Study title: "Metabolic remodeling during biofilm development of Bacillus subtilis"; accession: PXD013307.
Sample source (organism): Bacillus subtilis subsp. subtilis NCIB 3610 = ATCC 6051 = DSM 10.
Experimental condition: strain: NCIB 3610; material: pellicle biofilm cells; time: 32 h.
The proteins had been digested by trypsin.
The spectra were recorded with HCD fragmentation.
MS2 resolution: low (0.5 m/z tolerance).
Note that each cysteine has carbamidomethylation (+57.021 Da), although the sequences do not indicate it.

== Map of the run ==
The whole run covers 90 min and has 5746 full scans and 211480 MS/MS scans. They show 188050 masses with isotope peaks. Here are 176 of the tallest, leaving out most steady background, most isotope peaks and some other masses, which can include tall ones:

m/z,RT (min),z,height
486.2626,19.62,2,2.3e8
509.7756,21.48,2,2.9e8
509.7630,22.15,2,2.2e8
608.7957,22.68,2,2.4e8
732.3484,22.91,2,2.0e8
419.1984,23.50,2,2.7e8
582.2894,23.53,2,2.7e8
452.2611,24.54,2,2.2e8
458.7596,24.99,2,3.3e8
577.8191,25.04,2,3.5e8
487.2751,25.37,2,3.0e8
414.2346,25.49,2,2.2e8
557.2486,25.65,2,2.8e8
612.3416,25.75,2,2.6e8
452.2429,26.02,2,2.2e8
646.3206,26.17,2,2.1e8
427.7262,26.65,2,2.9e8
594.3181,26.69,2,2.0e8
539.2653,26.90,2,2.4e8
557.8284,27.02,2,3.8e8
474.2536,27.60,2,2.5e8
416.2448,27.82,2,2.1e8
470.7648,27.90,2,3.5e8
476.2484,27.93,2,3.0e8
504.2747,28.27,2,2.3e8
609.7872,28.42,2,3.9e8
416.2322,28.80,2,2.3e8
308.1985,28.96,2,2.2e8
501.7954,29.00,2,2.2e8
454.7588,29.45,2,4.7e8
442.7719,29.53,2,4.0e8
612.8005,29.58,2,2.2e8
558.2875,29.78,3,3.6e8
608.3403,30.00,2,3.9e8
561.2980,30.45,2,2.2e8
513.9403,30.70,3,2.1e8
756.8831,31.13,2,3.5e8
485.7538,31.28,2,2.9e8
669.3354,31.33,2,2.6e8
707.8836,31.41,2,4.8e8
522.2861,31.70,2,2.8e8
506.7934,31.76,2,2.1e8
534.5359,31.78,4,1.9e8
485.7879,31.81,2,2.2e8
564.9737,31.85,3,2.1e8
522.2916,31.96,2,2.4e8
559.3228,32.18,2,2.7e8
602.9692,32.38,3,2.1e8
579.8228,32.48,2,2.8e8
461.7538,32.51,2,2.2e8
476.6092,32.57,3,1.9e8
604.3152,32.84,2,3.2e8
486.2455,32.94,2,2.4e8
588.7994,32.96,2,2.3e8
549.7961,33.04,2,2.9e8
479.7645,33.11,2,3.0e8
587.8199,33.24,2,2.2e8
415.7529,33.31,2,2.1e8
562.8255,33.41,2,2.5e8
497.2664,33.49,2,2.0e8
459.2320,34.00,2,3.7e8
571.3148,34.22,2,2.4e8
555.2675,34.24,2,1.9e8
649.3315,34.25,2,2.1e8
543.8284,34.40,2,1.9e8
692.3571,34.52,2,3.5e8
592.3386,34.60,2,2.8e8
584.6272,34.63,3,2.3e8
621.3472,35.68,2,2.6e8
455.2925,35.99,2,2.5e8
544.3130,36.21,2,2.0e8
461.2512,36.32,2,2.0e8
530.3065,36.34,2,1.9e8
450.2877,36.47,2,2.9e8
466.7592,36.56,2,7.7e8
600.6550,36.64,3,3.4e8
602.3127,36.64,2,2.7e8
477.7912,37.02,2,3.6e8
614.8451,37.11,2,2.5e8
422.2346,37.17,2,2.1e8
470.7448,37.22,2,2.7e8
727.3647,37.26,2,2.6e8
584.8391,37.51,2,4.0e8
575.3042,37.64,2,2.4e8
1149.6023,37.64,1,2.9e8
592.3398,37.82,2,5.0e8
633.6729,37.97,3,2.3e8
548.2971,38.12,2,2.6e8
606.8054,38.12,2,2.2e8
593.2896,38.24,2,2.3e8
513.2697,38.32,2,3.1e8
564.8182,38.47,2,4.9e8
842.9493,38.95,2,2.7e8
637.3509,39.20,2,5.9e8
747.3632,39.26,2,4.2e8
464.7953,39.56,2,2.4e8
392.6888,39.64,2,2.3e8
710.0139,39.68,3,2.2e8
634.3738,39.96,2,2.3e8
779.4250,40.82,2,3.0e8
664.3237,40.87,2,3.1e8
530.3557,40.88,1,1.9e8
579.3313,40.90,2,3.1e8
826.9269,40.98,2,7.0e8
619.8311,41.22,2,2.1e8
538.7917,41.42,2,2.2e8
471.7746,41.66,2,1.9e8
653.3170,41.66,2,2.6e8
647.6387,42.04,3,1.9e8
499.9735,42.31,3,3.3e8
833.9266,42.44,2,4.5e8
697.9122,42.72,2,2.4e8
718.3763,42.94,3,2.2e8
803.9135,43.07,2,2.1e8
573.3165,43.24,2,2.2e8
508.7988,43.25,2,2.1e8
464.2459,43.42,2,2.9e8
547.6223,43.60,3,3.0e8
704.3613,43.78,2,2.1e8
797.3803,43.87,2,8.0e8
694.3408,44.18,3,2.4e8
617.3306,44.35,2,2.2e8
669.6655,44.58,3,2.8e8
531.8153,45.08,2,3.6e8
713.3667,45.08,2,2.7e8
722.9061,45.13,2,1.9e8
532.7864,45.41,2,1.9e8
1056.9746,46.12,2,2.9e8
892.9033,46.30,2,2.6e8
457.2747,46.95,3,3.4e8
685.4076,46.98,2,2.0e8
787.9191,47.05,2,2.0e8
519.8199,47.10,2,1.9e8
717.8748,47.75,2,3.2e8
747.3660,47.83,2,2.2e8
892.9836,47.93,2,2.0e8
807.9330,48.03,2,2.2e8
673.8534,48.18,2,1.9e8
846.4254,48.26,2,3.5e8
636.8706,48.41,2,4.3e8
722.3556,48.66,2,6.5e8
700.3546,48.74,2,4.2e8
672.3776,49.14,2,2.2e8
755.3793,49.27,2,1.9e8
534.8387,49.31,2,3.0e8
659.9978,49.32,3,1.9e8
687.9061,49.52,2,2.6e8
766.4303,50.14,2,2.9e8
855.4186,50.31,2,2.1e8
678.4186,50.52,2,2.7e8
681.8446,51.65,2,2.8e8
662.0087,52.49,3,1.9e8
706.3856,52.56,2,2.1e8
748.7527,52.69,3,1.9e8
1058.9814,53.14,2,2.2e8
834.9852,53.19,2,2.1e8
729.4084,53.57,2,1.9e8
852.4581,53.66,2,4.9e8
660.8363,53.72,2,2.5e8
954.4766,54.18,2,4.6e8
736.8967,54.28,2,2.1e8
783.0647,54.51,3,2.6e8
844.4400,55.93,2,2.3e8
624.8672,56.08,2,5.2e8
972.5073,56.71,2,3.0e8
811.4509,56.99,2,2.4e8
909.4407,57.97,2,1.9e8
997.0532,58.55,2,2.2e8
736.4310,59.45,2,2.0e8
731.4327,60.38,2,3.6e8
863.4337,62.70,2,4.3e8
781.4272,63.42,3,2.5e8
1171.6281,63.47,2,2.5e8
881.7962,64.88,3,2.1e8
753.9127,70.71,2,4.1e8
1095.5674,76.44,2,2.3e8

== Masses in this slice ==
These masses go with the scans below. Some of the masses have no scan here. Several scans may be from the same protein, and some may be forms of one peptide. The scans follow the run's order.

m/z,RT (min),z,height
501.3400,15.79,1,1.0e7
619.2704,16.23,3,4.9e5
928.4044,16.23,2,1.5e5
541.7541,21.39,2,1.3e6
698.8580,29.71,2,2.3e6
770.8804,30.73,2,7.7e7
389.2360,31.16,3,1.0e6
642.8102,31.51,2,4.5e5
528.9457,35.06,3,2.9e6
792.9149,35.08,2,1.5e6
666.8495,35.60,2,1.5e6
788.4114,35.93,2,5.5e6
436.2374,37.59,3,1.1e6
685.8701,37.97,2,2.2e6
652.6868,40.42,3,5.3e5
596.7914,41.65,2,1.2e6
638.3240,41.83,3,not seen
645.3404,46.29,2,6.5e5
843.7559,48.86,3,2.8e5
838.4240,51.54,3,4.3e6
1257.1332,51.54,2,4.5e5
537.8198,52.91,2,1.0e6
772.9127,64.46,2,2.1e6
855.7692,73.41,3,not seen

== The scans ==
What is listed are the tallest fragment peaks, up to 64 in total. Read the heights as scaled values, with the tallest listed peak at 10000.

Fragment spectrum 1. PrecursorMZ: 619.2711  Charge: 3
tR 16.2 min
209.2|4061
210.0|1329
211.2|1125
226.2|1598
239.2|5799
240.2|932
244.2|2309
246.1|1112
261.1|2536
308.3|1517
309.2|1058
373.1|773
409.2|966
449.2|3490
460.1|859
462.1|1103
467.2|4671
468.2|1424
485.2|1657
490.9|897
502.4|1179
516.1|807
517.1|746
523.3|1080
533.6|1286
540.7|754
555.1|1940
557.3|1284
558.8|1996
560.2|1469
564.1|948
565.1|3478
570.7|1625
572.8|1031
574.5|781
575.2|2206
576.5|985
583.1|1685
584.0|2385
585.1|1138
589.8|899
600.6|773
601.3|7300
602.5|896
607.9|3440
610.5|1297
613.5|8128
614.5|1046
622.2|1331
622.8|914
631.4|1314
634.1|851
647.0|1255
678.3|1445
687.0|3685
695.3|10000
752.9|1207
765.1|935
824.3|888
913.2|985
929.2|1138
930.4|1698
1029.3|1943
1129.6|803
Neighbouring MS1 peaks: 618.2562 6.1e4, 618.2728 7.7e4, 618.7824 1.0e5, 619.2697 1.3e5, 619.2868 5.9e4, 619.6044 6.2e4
Peptide: HTIDPPQENHSDSHNQ (99%)
From: Uncharacterized membrane protein YtzI (ytzI, C0H3Q1)
Explained peaks: y2 = 261.1, y4 = 485.2, y7 = 824.3, y11^2 = 647.0, y12^2 = 695.3, y13^2 = 752.9, b2 = 239.2, b4 = 467.2, b4-18 = 449.2, precursor-18^3 = 613.5

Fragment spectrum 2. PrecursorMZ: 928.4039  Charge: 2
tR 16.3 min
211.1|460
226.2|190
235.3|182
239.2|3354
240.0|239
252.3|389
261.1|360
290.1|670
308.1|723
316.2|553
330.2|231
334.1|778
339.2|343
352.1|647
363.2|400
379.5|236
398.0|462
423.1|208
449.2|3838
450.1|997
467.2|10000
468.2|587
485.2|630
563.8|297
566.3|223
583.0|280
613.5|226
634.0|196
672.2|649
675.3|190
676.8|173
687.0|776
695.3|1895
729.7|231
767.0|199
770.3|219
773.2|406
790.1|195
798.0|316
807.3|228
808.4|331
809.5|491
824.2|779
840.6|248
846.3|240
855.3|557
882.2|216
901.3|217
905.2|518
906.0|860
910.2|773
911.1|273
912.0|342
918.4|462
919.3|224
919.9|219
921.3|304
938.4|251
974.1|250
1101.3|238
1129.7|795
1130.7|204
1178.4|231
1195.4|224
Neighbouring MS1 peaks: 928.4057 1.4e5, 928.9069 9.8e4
Same neutral mass as scan 1, at another charge and at about the same time. Shared peaks include that scan's b2, b4, y2, y4, y7 and y12^2.
Peptide: HTIDPPQENHSDSHNQ (99%)
From: Uncharacterized membrane protein YtzI (ytzI, C0H3Q1)
Explained peaks: y2 = 261.1, y3 = 398.0, y4 = 485.2, y7 = 824.2, y8 = 938.4, y10 = 1195.4, y12^2 = 695.3, b2 = 239.2, b3 = 352.1, b4 = 467.2, b8 = 918.4, y5-17 = 583.0, y7-17 = 807.3, y8-17 = 921.3, y10-17 = 1178.4, b3-18 = 334.1, b4-18 = 449.2, b8-17 = 901.3, a2 = 211.1, b4-18 13C = 450.1

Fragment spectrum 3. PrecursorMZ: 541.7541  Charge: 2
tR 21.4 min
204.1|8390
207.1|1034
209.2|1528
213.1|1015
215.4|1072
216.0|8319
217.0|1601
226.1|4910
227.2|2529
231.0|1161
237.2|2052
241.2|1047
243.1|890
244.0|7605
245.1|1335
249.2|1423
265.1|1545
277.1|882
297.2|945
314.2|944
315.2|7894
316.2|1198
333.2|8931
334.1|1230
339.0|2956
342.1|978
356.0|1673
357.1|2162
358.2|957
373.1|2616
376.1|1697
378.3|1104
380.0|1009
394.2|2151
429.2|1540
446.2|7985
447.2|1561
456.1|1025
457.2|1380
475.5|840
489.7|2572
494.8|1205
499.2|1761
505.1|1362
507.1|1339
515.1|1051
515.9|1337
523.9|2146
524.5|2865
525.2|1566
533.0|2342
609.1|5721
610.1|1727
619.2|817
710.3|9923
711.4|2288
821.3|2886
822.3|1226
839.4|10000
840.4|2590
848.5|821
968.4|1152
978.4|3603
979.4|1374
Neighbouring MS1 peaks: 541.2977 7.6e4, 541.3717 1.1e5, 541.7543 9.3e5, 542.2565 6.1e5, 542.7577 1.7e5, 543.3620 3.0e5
Peptide: NEETYIEGK (99%)
From: Uncharacterized protein YncM (yncM, O31803)
Explained peaks: y2 = 204.1, y3 = 333.2, y4 = 446.2, y5 = 609.1, y6 = 710.3, y7 = 839.4, y8 = 968.4, b2 = 244.0, b3 = 373.1, y4-17 = 429.2, b2-18 = 226.1, b3-17 = 356.0, b4-18 = 456.1, b5-18 = 619.2, a2 = 216.0, y4 13C = 447.2, y5 13C = 610.1, y6 13C = 711.4, y7 13C = 840.4

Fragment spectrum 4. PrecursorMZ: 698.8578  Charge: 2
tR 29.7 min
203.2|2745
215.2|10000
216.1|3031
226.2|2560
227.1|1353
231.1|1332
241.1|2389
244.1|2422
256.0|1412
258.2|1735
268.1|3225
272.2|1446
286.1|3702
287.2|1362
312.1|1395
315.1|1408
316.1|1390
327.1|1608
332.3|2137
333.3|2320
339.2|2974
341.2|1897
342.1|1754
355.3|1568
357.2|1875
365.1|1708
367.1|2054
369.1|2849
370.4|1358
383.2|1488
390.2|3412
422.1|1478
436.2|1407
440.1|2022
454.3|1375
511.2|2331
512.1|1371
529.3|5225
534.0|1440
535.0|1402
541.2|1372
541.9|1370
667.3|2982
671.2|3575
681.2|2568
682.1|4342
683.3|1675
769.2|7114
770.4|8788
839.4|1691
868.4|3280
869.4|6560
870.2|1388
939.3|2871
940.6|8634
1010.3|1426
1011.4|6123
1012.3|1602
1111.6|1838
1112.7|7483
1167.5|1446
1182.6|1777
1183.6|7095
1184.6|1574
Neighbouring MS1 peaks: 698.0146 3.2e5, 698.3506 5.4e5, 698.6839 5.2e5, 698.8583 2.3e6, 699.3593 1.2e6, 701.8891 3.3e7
Peptide: TLATAAVSYESQR (99%)
From: Uncharacterized protein YncM (yncM, O31803)
Explained peaks: y3 = 390.2, y5 = 682.1, y6 = 769.2, y7 = 868.4, y8 = 939.3, y9 = 1010.3, y10 = 1111.6, y11 = 1182.6, b2 = 215.2, b3 = 286.1, b6 = 529.3, b3-18 = 268.1, b4-18 = 369.1, b6-18 = 511.2, a3 = 258.2, y5 13C = 683.3

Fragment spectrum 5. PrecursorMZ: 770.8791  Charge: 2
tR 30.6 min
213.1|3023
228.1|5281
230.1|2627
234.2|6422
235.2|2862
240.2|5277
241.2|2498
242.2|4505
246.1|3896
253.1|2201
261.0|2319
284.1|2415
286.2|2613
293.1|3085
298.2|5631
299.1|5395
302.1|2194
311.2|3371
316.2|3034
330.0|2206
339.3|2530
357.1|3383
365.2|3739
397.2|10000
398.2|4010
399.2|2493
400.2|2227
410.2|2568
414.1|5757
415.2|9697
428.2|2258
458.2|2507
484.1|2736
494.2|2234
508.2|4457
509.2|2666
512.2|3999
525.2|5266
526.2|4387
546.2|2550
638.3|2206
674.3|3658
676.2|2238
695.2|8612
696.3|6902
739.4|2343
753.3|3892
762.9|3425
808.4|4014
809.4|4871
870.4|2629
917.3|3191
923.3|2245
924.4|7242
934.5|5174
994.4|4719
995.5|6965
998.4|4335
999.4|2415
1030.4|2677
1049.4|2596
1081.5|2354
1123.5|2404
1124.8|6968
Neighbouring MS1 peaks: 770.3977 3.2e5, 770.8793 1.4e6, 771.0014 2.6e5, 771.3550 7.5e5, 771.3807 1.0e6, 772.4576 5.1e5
Peptide: ATSGTEADIGLQYSK (99%)
From: Uncharacterized protein YncM (yncM, O31803)
Explained peaks: y2 = 234.2, y3 = 397.2, y4 = 525.2, y5 = 638.3, y6 = 695.2, y7 = 808.4, y8 = 923.3, y9 = 994.4, y10 = 1123.5, b11-18 = 998.4, b11-18 13C = 999.4

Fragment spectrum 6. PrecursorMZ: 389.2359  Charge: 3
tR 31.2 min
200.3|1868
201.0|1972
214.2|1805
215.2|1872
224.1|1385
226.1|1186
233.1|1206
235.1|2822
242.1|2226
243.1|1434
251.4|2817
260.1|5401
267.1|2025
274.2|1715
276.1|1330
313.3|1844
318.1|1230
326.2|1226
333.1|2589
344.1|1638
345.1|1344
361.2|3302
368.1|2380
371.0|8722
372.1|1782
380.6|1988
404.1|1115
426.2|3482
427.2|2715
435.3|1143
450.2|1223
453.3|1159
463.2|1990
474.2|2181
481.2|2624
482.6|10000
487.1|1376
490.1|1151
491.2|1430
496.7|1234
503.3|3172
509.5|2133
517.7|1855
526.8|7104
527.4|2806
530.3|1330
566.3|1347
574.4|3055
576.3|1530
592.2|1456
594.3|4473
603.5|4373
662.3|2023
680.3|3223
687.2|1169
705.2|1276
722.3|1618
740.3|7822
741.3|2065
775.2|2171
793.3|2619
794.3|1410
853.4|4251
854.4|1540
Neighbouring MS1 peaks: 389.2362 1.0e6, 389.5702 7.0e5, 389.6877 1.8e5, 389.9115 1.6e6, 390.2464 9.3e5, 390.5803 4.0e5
Peptide: LAQIHETILK (99%)
From: Uncharacterized ABC transporter ATP-binding protein YfiB (yfiB, P54718)
Explained peaks: y2 = 260.1, y4 = 474.2, y6 = 740.3, y6^2 = 371.0, y7 = 853.4, y8^2 = 491.2, y9^2 = 526.8, b4 = 426.2, b7 = 793.3, y2-18 = 242.1, y6 13C = 741.3, b7 13C = 794.3, y7 13C = 854.4

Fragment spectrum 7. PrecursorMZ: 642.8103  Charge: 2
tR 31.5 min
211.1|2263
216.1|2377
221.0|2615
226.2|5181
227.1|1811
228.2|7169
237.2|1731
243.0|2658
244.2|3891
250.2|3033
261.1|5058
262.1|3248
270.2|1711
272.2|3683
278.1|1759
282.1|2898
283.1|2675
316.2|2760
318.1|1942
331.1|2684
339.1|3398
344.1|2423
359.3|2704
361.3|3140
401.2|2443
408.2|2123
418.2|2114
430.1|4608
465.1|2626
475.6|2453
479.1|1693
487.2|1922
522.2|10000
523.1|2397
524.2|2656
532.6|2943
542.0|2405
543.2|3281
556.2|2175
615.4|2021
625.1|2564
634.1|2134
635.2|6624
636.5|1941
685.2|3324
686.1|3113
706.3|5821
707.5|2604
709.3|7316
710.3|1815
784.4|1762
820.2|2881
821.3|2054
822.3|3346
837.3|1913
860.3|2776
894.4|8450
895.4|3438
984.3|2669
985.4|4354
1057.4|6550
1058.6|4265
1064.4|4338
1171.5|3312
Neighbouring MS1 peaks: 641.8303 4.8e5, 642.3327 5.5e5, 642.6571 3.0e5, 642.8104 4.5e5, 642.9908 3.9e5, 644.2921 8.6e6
Peptide: INYGQGQYWR (99%)
From: Uncharacterized protein YlqB (ylqB, O31737)
Explained peaks: y2 = 361.3, y3 = 524.2, y5 = 709.3, y6 = 837.3, y7 = 894.4, y8 = 1057.4, y9 = 1171.5, b2 = 228.2, y2-17 = 344.1, b2-17 = 211.1, b4-18 = 430.1, y5 13C = 710.3, y7 13C = 895.4, y8 13C = 1058.6

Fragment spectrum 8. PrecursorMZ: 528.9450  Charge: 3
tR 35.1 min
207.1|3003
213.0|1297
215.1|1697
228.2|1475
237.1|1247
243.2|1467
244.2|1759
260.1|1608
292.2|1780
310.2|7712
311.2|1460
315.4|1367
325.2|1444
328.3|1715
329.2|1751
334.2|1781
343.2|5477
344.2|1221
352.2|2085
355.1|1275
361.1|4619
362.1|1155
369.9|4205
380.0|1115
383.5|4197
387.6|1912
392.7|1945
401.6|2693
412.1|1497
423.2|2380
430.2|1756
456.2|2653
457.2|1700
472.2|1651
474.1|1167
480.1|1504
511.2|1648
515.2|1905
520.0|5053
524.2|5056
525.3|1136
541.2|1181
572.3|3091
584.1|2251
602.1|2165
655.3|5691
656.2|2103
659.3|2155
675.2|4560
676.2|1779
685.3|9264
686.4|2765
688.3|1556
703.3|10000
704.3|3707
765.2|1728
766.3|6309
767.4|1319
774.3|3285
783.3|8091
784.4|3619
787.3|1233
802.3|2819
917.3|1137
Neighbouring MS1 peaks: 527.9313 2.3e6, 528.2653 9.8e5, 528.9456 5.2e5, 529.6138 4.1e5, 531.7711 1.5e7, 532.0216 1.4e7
Peptide: GFRPGSTVQMTIYK (99%)
From: Uncharacterized protein YncM (yncM, O31803)
Explained peaks: y2 = 310.2, y3 = 423.2, y4 = 524.2, y5 = 655.3, y5^2 = 328.3, y6 = 783.3, b3 = 361.1, b5 = 515.2, b6 = 602.1, b7 = 703.3, b7^2 = 352.2, b8 = 802.3, b8^2 = 401.6, a4 = 430.2, b7-18^2 or b3-18 = 343.2, b3 13C = 362.1, y4 13C = 525.3, y5 13C = 656.2, b7 13C = 704.3, y6 13C = 784.4

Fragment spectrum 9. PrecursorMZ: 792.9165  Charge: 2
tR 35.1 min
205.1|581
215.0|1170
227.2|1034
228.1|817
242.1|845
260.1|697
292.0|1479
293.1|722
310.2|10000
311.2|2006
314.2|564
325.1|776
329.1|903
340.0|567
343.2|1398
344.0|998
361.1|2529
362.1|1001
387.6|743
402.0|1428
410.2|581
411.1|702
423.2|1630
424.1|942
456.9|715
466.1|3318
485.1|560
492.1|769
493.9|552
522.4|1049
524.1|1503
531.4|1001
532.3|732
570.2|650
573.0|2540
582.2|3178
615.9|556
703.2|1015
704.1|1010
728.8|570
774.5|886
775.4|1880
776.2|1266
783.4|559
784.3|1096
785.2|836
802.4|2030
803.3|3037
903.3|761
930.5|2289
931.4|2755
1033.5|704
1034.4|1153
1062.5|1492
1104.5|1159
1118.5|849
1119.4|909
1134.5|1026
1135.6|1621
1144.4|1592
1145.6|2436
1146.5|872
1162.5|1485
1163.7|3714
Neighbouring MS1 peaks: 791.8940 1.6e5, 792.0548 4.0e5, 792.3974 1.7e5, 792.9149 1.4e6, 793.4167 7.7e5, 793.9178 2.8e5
Same neutral mass as scan 8, in a different charge state and at about the same time. Recurring here: scan 8's b3, b7, b8, y2, y3, y4 and y6.
Peptide: GFRPGSTVQMTIYK (99%)
From: Uncharacterized protein YncM (yncM, O31803)
Explained peaks: y2 = 310.2, y3 = 423.2, y4 = 524.1, y6 = 783.4, y8^2 = 492.1, b2 = 205.1, b3 = 361.1, b7 = 703.2, b8 = 802.4, b9 = 930.5, b9^2 = 466.1, b10^2 = 531.4, b11 = 1162.5, b11^2 = 582.2, y2-18 = 292.0, b3-18 = 343.2, b11-18 = 1144.4, b11-17 = 1145.6, a10 = 1033.5, b11-17 13C = 1146.5

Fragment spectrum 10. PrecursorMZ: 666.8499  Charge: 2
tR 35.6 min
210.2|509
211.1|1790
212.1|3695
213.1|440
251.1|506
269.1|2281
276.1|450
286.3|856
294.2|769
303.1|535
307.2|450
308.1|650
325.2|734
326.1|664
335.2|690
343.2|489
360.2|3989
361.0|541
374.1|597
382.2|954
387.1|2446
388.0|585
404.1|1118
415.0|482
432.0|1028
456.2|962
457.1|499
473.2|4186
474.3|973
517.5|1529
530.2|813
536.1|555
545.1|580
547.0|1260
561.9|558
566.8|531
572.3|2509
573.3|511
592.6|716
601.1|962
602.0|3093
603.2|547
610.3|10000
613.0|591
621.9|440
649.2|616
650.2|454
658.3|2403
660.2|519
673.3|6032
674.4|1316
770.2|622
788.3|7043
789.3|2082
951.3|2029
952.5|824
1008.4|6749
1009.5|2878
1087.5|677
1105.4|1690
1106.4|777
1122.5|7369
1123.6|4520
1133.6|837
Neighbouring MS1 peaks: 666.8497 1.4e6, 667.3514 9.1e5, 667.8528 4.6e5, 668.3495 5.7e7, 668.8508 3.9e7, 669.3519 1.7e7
Peptide: LPNGYDTVLGQR (99%)
From: Uncharacterized ABC transporter ATP-binding protein YfiB (yfiB, P54718)
Explained peaks: y2 = 303.1, y3 = 360.2, y4 = 473.2, y5 = 572.3, y6 = 673.3, y7 = 788.3, y8 = 951.3, y9 = 1008.4, y10 = 1122.5, y10^2 = 561.9, y11^2 = 610.3, b2 = 211.1, b3 = 325.2, b4 = 382.2, b5 = 545.1, b6 = 660.2, y4-17 = 456.2, y10-17 = 1105.4, b3-18 = 307.2, b3-17 = 308.1, y3 13C = 361.0, y4 13C = 474.3, y5 13C = 573.3, y6 13C = 674.4, y7 13C = 789.3, y8 13C = 952.5, y9 13C = 1009.5, y10-17 13C = 1106.4, y10 13C = 1123.6

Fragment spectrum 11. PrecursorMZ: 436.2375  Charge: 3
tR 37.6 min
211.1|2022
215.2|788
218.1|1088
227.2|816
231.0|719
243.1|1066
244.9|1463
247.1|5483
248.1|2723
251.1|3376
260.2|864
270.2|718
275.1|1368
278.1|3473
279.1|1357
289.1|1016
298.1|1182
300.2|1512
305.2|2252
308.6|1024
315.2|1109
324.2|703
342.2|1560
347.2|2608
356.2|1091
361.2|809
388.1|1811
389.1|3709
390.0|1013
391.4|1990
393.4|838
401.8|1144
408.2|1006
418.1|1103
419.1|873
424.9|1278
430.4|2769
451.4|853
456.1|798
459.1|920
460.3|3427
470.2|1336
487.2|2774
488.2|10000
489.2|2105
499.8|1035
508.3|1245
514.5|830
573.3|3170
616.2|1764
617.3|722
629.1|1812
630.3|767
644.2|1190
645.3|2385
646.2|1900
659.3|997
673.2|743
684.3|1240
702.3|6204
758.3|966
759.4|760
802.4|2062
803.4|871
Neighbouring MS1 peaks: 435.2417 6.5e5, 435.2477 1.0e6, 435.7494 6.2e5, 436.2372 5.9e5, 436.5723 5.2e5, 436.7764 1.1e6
Peptide: QYNVWKPLMK (99%)
From: Uncharacterized protein YncM (yncM, O31803)
Explained peaks: y2 = 278.1, y4 = 488.2, y5 = 616.2, y5^2 = 308.6, y6 = 802.4, y7^2 = 451.4, y8^2 = 508.3, y4-18 = 470.2, b3-17 = 389.1, b5-18 = 673.2, precursor-18^3 = 430.4, b3-17 13C = 390.0, y4 13C = 489.2, y5 13C = 617.3, y6 13C = 803.4

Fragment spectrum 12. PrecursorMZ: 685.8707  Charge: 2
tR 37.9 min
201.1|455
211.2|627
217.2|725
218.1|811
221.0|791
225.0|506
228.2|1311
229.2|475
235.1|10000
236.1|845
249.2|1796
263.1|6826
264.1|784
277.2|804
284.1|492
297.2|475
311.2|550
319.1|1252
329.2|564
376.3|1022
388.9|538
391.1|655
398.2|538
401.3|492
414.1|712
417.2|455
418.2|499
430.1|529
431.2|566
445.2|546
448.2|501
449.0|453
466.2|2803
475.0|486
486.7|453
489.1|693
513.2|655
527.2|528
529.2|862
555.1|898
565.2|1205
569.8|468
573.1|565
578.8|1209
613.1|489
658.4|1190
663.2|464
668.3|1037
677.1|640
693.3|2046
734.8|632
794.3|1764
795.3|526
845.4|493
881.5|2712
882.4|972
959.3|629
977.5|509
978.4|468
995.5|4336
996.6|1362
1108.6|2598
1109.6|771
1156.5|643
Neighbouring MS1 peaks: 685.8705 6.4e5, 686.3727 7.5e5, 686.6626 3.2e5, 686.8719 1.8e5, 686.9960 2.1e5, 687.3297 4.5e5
Peptide: VYLNSTGAVFTAK (99%)
From: Uncharacterized protein YncM (yncM, O31803)
Explained peaks: y2 = 218.1, y3 = 319.1, y4 = 466.2, y5 = 565.2, y7 = 693.3, y8 = 794.3, y9 = 881.5, y10 = 995.5, y11 = 1108.6, y11^2 = 555.1, b2 = 263.1, b3 = 376.3, y2-17 = 201.1, y4-18 = 448.2, y10-18 = 977.5, a2 = 235.1, y8 13C = 795.3, y9 13C = 882.4, y10 13C = 996.6, y11 13C = 1109.6

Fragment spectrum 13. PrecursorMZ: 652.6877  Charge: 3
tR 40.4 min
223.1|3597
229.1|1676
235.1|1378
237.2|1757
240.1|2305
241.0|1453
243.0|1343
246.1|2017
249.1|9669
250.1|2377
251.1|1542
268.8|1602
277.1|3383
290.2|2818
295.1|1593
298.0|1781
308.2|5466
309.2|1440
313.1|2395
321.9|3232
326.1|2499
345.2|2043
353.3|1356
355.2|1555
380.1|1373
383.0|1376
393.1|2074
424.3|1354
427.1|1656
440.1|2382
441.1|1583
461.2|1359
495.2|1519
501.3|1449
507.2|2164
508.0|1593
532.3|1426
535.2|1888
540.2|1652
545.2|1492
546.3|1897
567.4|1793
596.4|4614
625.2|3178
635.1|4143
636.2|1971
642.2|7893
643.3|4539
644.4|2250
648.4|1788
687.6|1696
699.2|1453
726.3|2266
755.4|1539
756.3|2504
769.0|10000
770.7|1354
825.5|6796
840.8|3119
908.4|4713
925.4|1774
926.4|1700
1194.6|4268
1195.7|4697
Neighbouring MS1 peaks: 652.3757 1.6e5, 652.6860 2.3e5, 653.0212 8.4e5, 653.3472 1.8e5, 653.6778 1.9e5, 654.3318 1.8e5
Peptide: IYIDEKPVQDIPAEGLR (99%)
From: Uncharacterized ABC transporter ATP-binding protein YfiB (yfiB, P54718)
Explained peaks: y3 = 345.2, y5 = 545.2, y6 = 642.2, y6^2 = 321.9, y7 = 755.4, y11 = 1194.6, y13^2 = 726.3, y15^2 = 840.8, b2 = 277.1, a2 = 249.1

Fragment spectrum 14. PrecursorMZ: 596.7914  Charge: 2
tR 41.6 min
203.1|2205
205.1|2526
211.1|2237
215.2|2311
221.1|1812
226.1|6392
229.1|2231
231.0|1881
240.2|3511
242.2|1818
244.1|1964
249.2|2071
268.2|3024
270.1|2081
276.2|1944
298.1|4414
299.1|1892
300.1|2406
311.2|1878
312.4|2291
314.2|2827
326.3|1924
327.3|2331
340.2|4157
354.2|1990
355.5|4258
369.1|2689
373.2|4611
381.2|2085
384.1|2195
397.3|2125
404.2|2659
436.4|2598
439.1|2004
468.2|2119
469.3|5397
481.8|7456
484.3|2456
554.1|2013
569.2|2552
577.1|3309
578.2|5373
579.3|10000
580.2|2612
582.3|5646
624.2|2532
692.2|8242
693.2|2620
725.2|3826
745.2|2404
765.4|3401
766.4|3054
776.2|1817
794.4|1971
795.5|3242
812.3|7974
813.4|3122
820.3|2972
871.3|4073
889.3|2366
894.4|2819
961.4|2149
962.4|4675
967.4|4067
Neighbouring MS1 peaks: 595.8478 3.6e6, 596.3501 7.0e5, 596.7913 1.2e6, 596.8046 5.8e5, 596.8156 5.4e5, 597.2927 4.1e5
Peptide: no reliable match

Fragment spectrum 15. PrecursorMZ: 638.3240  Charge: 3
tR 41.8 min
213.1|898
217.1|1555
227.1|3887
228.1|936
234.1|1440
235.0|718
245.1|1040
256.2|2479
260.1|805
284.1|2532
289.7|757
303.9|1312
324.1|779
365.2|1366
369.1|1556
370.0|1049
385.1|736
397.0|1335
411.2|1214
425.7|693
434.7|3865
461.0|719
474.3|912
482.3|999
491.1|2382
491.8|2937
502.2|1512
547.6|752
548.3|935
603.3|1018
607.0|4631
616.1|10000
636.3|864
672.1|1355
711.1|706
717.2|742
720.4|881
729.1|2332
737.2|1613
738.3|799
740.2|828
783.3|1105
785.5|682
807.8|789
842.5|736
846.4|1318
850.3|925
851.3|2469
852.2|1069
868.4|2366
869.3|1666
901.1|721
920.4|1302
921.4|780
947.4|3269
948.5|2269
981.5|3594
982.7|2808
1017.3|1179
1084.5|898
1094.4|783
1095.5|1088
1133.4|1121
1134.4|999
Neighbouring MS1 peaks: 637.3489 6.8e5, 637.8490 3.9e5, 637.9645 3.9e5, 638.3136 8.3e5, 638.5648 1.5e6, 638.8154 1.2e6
Peptide: LVSTDNSLYHFAYQVR (90%)
From: Uncharacterized protein YlqB (ylqB, O31737)
Explained peaks: y5 = 636.3, y6 = 783.3, y7 = 920.4, y13^2 = 807.8, y14^2 = 851.3, b2 = 213.1, b7 = 717.2, y2-18 = 256.2, y3-17 = 385.1, y4-17 = 548.3, y7 13C = 921.4

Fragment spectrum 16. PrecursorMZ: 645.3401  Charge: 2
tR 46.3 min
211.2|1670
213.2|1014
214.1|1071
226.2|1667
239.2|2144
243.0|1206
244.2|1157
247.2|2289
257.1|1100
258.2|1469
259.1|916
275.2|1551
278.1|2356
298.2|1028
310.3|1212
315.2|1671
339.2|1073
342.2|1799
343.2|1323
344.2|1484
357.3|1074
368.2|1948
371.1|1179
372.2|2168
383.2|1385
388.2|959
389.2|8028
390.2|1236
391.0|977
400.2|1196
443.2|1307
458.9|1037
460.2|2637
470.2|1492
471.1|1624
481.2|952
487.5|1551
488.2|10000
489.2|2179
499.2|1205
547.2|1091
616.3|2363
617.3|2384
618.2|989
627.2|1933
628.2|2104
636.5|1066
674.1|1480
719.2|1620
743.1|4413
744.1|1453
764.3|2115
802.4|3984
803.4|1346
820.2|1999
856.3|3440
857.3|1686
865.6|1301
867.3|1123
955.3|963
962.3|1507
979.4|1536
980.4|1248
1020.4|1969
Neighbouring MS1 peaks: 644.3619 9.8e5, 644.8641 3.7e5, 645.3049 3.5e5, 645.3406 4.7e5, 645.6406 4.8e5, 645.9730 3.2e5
Peptide: (-17.03)-QYNVWKPLMK (99%)
From: Uncharacterized protein YncM (yncM, O31803)
Explained peaks: y2 = 278.1, y5 = 616.3, b2 = 275.2, b3 = 389.2, b2-18 = 257.1, b3-18 = 371.1, b3-17 = 372.2, b4-18 = 470.2, b4-17 = 471.1, a2 = 247.2, a4 = 460.2, b4 or y4 = 488.2, y6 or b6 = 802.4, precursor-18^2 = 636.5, b3 13C = 390.2

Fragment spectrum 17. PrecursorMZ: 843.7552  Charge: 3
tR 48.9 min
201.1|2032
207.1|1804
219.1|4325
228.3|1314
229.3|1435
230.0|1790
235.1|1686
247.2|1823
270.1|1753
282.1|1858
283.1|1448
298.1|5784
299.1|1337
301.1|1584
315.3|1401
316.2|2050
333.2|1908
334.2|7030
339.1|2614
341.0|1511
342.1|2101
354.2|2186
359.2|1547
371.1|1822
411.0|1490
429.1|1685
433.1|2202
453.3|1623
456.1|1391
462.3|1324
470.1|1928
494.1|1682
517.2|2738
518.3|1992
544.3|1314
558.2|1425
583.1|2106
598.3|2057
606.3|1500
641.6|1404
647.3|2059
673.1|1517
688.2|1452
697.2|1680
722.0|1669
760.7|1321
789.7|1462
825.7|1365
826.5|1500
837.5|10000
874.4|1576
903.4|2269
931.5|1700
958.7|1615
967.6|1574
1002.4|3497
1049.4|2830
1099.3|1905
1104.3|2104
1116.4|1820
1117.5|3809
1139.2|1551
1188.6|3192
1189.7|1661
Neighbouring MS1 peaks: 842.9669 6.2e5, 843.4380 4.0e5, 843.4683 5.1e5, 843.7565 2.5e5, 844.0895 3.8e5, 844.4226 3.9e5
Peptide: SVM(+15.99)VYEMPALVGPHQGELLTEGR (99%)
From: Cytochrome c biogenesis protein ResC (resC, P35162)
Explained peaks: y4 = 462.3, y6 = 688.2, y8 = 874.4, y9 = 1002.4, y16^2 = 837.5, y17^2 = 903.4, y18^2 = 967.6, y19^2 = 1049.4, b3 = 334.2, b4 = 433.1, y5-17 = 558.2, b3-18 = 316.2, y12^2 or b12^2 = 647.3, y13^2 or a6 = 697.2

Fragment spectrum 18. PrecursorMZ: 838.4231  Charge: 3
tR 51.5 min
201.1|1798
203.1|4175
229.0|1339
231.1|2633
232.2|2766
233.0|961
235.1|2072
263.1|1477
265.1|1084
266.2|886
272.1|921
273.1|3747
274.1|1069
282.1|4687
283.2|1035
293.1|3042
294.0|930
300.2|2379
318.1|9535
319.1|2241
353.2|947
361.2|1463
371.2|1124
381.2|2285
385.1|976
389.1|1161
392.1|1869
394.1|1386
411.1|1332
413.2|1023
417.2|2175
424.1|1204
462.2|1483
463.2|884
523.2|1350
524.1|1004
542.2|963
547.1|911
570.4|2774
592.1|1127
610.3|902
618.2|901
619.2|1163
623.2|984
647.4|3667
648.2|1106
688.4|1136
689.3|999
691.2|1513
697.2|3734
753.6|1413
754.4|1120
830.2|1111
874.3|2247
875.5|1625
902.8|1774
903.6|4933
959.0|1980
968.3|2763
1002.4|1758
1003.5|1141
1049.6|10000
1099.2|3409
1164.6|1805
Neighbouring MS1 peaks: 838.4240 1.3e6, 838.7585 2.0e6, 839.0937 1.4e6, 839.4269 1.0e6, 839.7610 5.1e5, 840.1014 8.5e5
Compared with scan 17, the neutral mass is about 16.00 Da lighter. Shared peaks include scan 17's y4, y6, y8 and y9. Moved by the same mass: that scan's b3 to 318.1, b4 to 417.2.
Peptide: SVMVYEMPALVGPHQGELLTEGR (99%)
From: Cytochrome c biogenesis protein ResC (resC, P35162)
Explained peaks: y2 = 232.2, y3 = 361.2, y4 = 462.2, y6 = 688.4, y8 = 874.3, y9 = 1002.4, y10^2 = 570.4, y11^2 = 619.2, y12^2 = 647.4, y13^2 = 697.2, y14^2 = 753.6, y17^2 = 902.8, b3 = 318.1, b4 = 417.2, b6-18 = 691.2, y8 13C = 875.5, y9 13C = 1003.5

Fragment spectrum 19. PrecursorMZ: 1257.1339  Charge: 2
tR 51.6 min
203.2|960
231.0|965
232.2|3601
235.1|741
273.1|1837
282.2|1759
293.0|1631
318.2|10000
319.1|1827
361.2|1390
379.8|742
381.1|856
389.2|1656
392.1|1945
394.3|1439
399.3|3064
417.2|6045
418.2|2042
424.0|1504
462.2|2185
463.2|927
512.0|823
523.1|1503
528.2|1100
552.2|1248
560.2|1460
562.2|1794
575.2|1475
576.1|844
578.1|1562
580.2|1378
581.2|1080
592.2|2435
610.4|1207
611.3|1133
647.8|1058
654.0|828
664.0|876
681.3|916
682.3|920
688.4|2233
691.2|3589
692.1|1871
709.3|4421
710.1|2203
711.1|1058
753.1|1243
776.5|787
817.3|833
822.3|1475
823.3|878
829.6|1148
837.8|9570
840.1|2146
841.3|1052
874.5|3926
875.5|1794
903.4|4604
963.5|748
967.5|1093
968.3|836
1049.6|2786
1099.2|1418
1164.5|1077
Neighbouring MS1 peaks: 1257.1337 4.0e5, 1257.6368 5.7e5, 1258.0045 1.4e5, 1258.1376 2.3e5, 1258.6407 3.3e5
The same neutral mass as scan 18, at another charge and at about the same time. The peaks in common include scan 18's b3, b4, y2, y3, y4, y6 and y8.
Peptide: SVMVYEMPALVGPHQGELLTEGR (99%)
From: Cytochrome c biogenesis protein ResC (resC, P35162)
Explained peaks: y2 = 232.2, y3 = 361.2, y4 = 462.2, y6 = 688.4, y8 = 874.5, y16^2 = 837.8, y17^2 = 903.4, y18^2 = 967.5, b3 = 318.2, b4 = 417.2, b5 = 580.2, b6 = 709.3, b4-18 = 399.3, b5-18 = 562.2, b6-18 = 691.2, a4 = 389.2, a5 = 552.2, a6 = 681.3, b4 13C = 418.2, y4 13C = 463.2, b6-18 13C = 692.1, b6 13C = 710.1, y8 13C = 875.5

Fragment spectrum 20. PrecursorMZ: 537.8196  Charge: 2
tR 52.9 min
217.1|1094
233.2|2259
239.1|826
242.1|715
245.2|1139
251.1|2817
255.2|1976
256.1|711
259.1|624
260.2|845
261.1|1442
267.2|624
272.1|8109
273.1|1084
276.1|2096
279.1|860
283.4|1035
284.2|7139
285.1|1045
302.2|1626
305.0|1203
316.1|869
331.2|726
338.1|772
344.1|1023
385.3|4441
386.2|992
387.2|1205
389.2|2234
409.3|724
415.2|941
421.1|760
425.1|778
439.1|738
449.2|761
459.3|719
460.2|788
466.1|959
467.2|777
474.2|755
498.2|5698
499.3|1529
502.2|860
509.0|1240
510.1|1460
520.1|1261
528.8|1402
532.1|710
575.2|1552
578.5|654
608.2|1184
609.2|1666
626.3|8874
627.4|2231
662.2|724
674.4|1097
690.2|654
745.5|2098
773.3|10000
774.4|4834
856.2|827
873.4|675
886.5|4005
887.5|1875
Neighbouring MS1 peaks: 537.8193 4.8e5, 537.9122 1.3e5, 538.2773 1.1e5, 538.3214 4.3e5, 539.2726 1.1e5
Peptide: STLFQLIPR (99%)
From: Uncharacterized ABC transporter ATP-binding protein YfiB (yfiB, P54718)
Explained peaks: y2 = 272.1, y3 = 385.3, y4 = 498.2, y5 = 626.3, y6 = 773.3, y6^2 = 387.2, y7 = 886.5, b3 = 302.2, b4 = 449.2, b6 = 690.2, b3-18 = 284.2, a4 = 421.1, precursor-18^2 = 528.8, y3 13C = 386.2, y4 13C = 499.3, y5 13C = 627.4, y6 13C = 774.4, y7 13C = 887.5

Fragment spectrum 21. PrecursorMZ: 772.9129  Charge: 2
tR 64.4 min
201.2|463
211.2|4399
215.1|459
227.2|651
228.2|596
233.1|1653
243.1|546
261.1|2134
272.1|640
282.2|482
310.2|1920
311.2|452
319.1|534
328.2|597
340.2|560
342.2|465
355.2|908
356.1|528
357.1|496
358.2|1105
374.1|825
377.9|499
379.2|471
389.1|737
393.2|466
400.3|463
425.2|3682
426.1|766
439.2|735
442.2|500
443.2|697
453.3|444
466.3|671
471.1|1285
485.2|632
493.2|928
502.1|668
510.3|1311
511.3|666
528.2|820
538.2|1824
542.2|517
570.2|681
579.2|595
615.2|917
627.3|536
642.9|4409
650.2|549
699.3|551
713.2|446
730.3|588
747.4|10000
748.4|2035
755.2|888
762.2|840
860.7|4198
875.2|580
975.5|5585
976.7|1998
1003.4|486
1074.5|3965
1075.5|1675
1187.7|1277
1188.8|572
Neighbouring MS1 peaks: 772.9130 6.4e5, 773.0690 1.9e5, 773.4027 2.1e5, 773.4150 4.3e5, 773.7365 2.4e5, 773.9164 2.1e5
Peptide: MEPLVDLPALFSGR (99%)
From: Cytochrome c biogenesis protein ResC (resC, P35162)
Explained peaks: y3 = 319.1, y4 = 466.3, y5 = 579.2, y6 = 650.2, y7 = 747.4, y7^2 = 374.1, y8 = 860.7, y9 = 975.5, y10 = 1074.5, y10^2 = 538.2, y11 = 1187.7, y12^2 = 642.9, b2 = 261.1, b3 = 358.2, b4 = 471.1, b5 = 570.2, y2-17 = 215.1, y7-17 = 730.3, b2-18 = 243.1, b3-18 = 340.2, b4-18 = 453.3, a2 = 233.1, a4 = 443.2, a5 = 542.2, y7 13C = 748.4, y9 13C = 976.7, y10 13C = 1075.5, y11 13C = 1188.8

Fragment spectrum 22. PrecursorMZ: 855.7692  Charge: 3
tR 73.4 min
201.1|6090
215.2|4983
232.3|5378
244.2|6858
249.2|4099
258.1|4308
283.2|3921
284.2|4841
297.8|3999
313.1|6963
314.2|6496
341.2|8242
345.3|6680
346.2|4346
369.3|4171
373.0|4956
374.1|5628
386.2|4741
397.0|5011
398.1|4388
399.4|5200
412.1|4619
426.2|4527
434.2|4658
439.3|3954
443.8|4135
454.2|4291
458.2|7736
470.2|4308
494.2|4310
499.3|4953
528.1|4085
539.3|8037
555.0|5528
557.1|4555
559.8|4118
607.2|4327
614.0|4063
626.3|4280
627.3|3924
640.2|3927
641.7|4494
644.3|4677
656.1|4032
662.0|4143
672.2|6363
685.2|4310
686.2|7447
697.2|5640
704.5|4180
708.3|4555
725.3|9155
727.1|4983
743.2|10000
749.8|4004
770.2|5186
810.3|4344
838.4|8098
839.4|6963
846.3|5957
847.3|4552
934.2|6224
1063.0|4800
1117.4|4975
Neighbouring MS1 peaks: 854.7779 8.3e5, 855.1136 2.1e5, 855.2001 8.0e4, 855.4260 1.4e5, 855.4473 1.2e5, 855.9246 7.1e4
Peptide: none found

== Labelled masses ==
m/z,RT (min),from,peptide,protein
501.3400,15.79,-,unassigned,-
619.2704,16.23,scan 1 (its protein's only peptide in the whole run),HTIDPPQENHSDSHNQ,ytzI (rests on one peptide)
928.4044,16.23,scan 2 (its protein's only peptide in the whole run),HTIDPPQENHSDSHNQ,ytzI (rests on one peptide)
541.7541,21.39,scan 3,NEETYIEGK,yncM
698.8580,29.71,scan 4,TLATAAVSYESQR,yncM
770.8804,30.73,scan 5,ATSGTEADIGLQYSK,yncM
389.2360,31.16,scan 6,LAQIHETILK,yfiB
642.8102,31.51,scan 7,INYGQGQYWR,ylqB
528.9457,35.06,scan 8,GFRPGSTVQMTIYK,yncM
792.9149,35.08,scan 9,GFRPGSTVQMTIYK,yncM
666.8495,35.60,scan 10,LPNGYDTVLGQR,yfiB
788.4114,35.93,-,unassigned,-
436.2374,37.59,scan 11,QYNVWKPLMK,yncM
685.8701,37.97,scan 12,VYLNSTGAVFTAK,yncM
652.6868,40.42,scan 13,IYIDEKPVQDIPAEGLR,yfiB
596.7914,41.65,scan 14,unassigned,-
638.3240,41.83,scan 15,LVSTDNSLYHFAYQVR,ylqB
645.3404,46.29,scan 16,(-17.03)-QYNVWKPLMK,yncM
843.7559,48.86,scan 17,SVM(+15.99)VYEMPALVGPHQGELLTEGR,resC
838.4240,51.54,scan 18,SVMVYEMPALVGPHQGELLTEGR,resC
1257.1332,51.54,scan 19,SVMVYEMPALVGPHQGELLTEGR,resC
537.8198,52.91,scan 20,STLFQLIPR,yfiB
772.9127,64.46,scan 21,MEPLVDLPALFSGR,resC
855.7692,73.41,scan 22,unassigned,-

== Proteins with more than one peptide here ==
- Scans 3, 4, 5, 8, 9, 11, 12 and 16: 6 peptides of Uncharacterized protein YncM (yncM, O31803). These scans cover residues 59-71, 95-119, 124-132, 140-153 and 192-204 of its 250 residues.
- Scans 6, 10, 13 and 20: 4 peptides of Uncharacterized ABC transporter ATP-binding protein YfiB (yfiB, P54718). These scans cover residues 371-379, 388-404 and 443-464 of its 573 residues.
- Scans 7 and 15: 2 peptides of Uncharacterized protein YlqB (ylqB, O31737). These scans cover residues 49-58 and 145-160 of its 161 residues.
- Scans 17, 18, 19 and 21: 2 peptides of Cytochrome c biogenesis protein ResC (resC, P35162). These scans cover residues 215-251 of its 391 residues.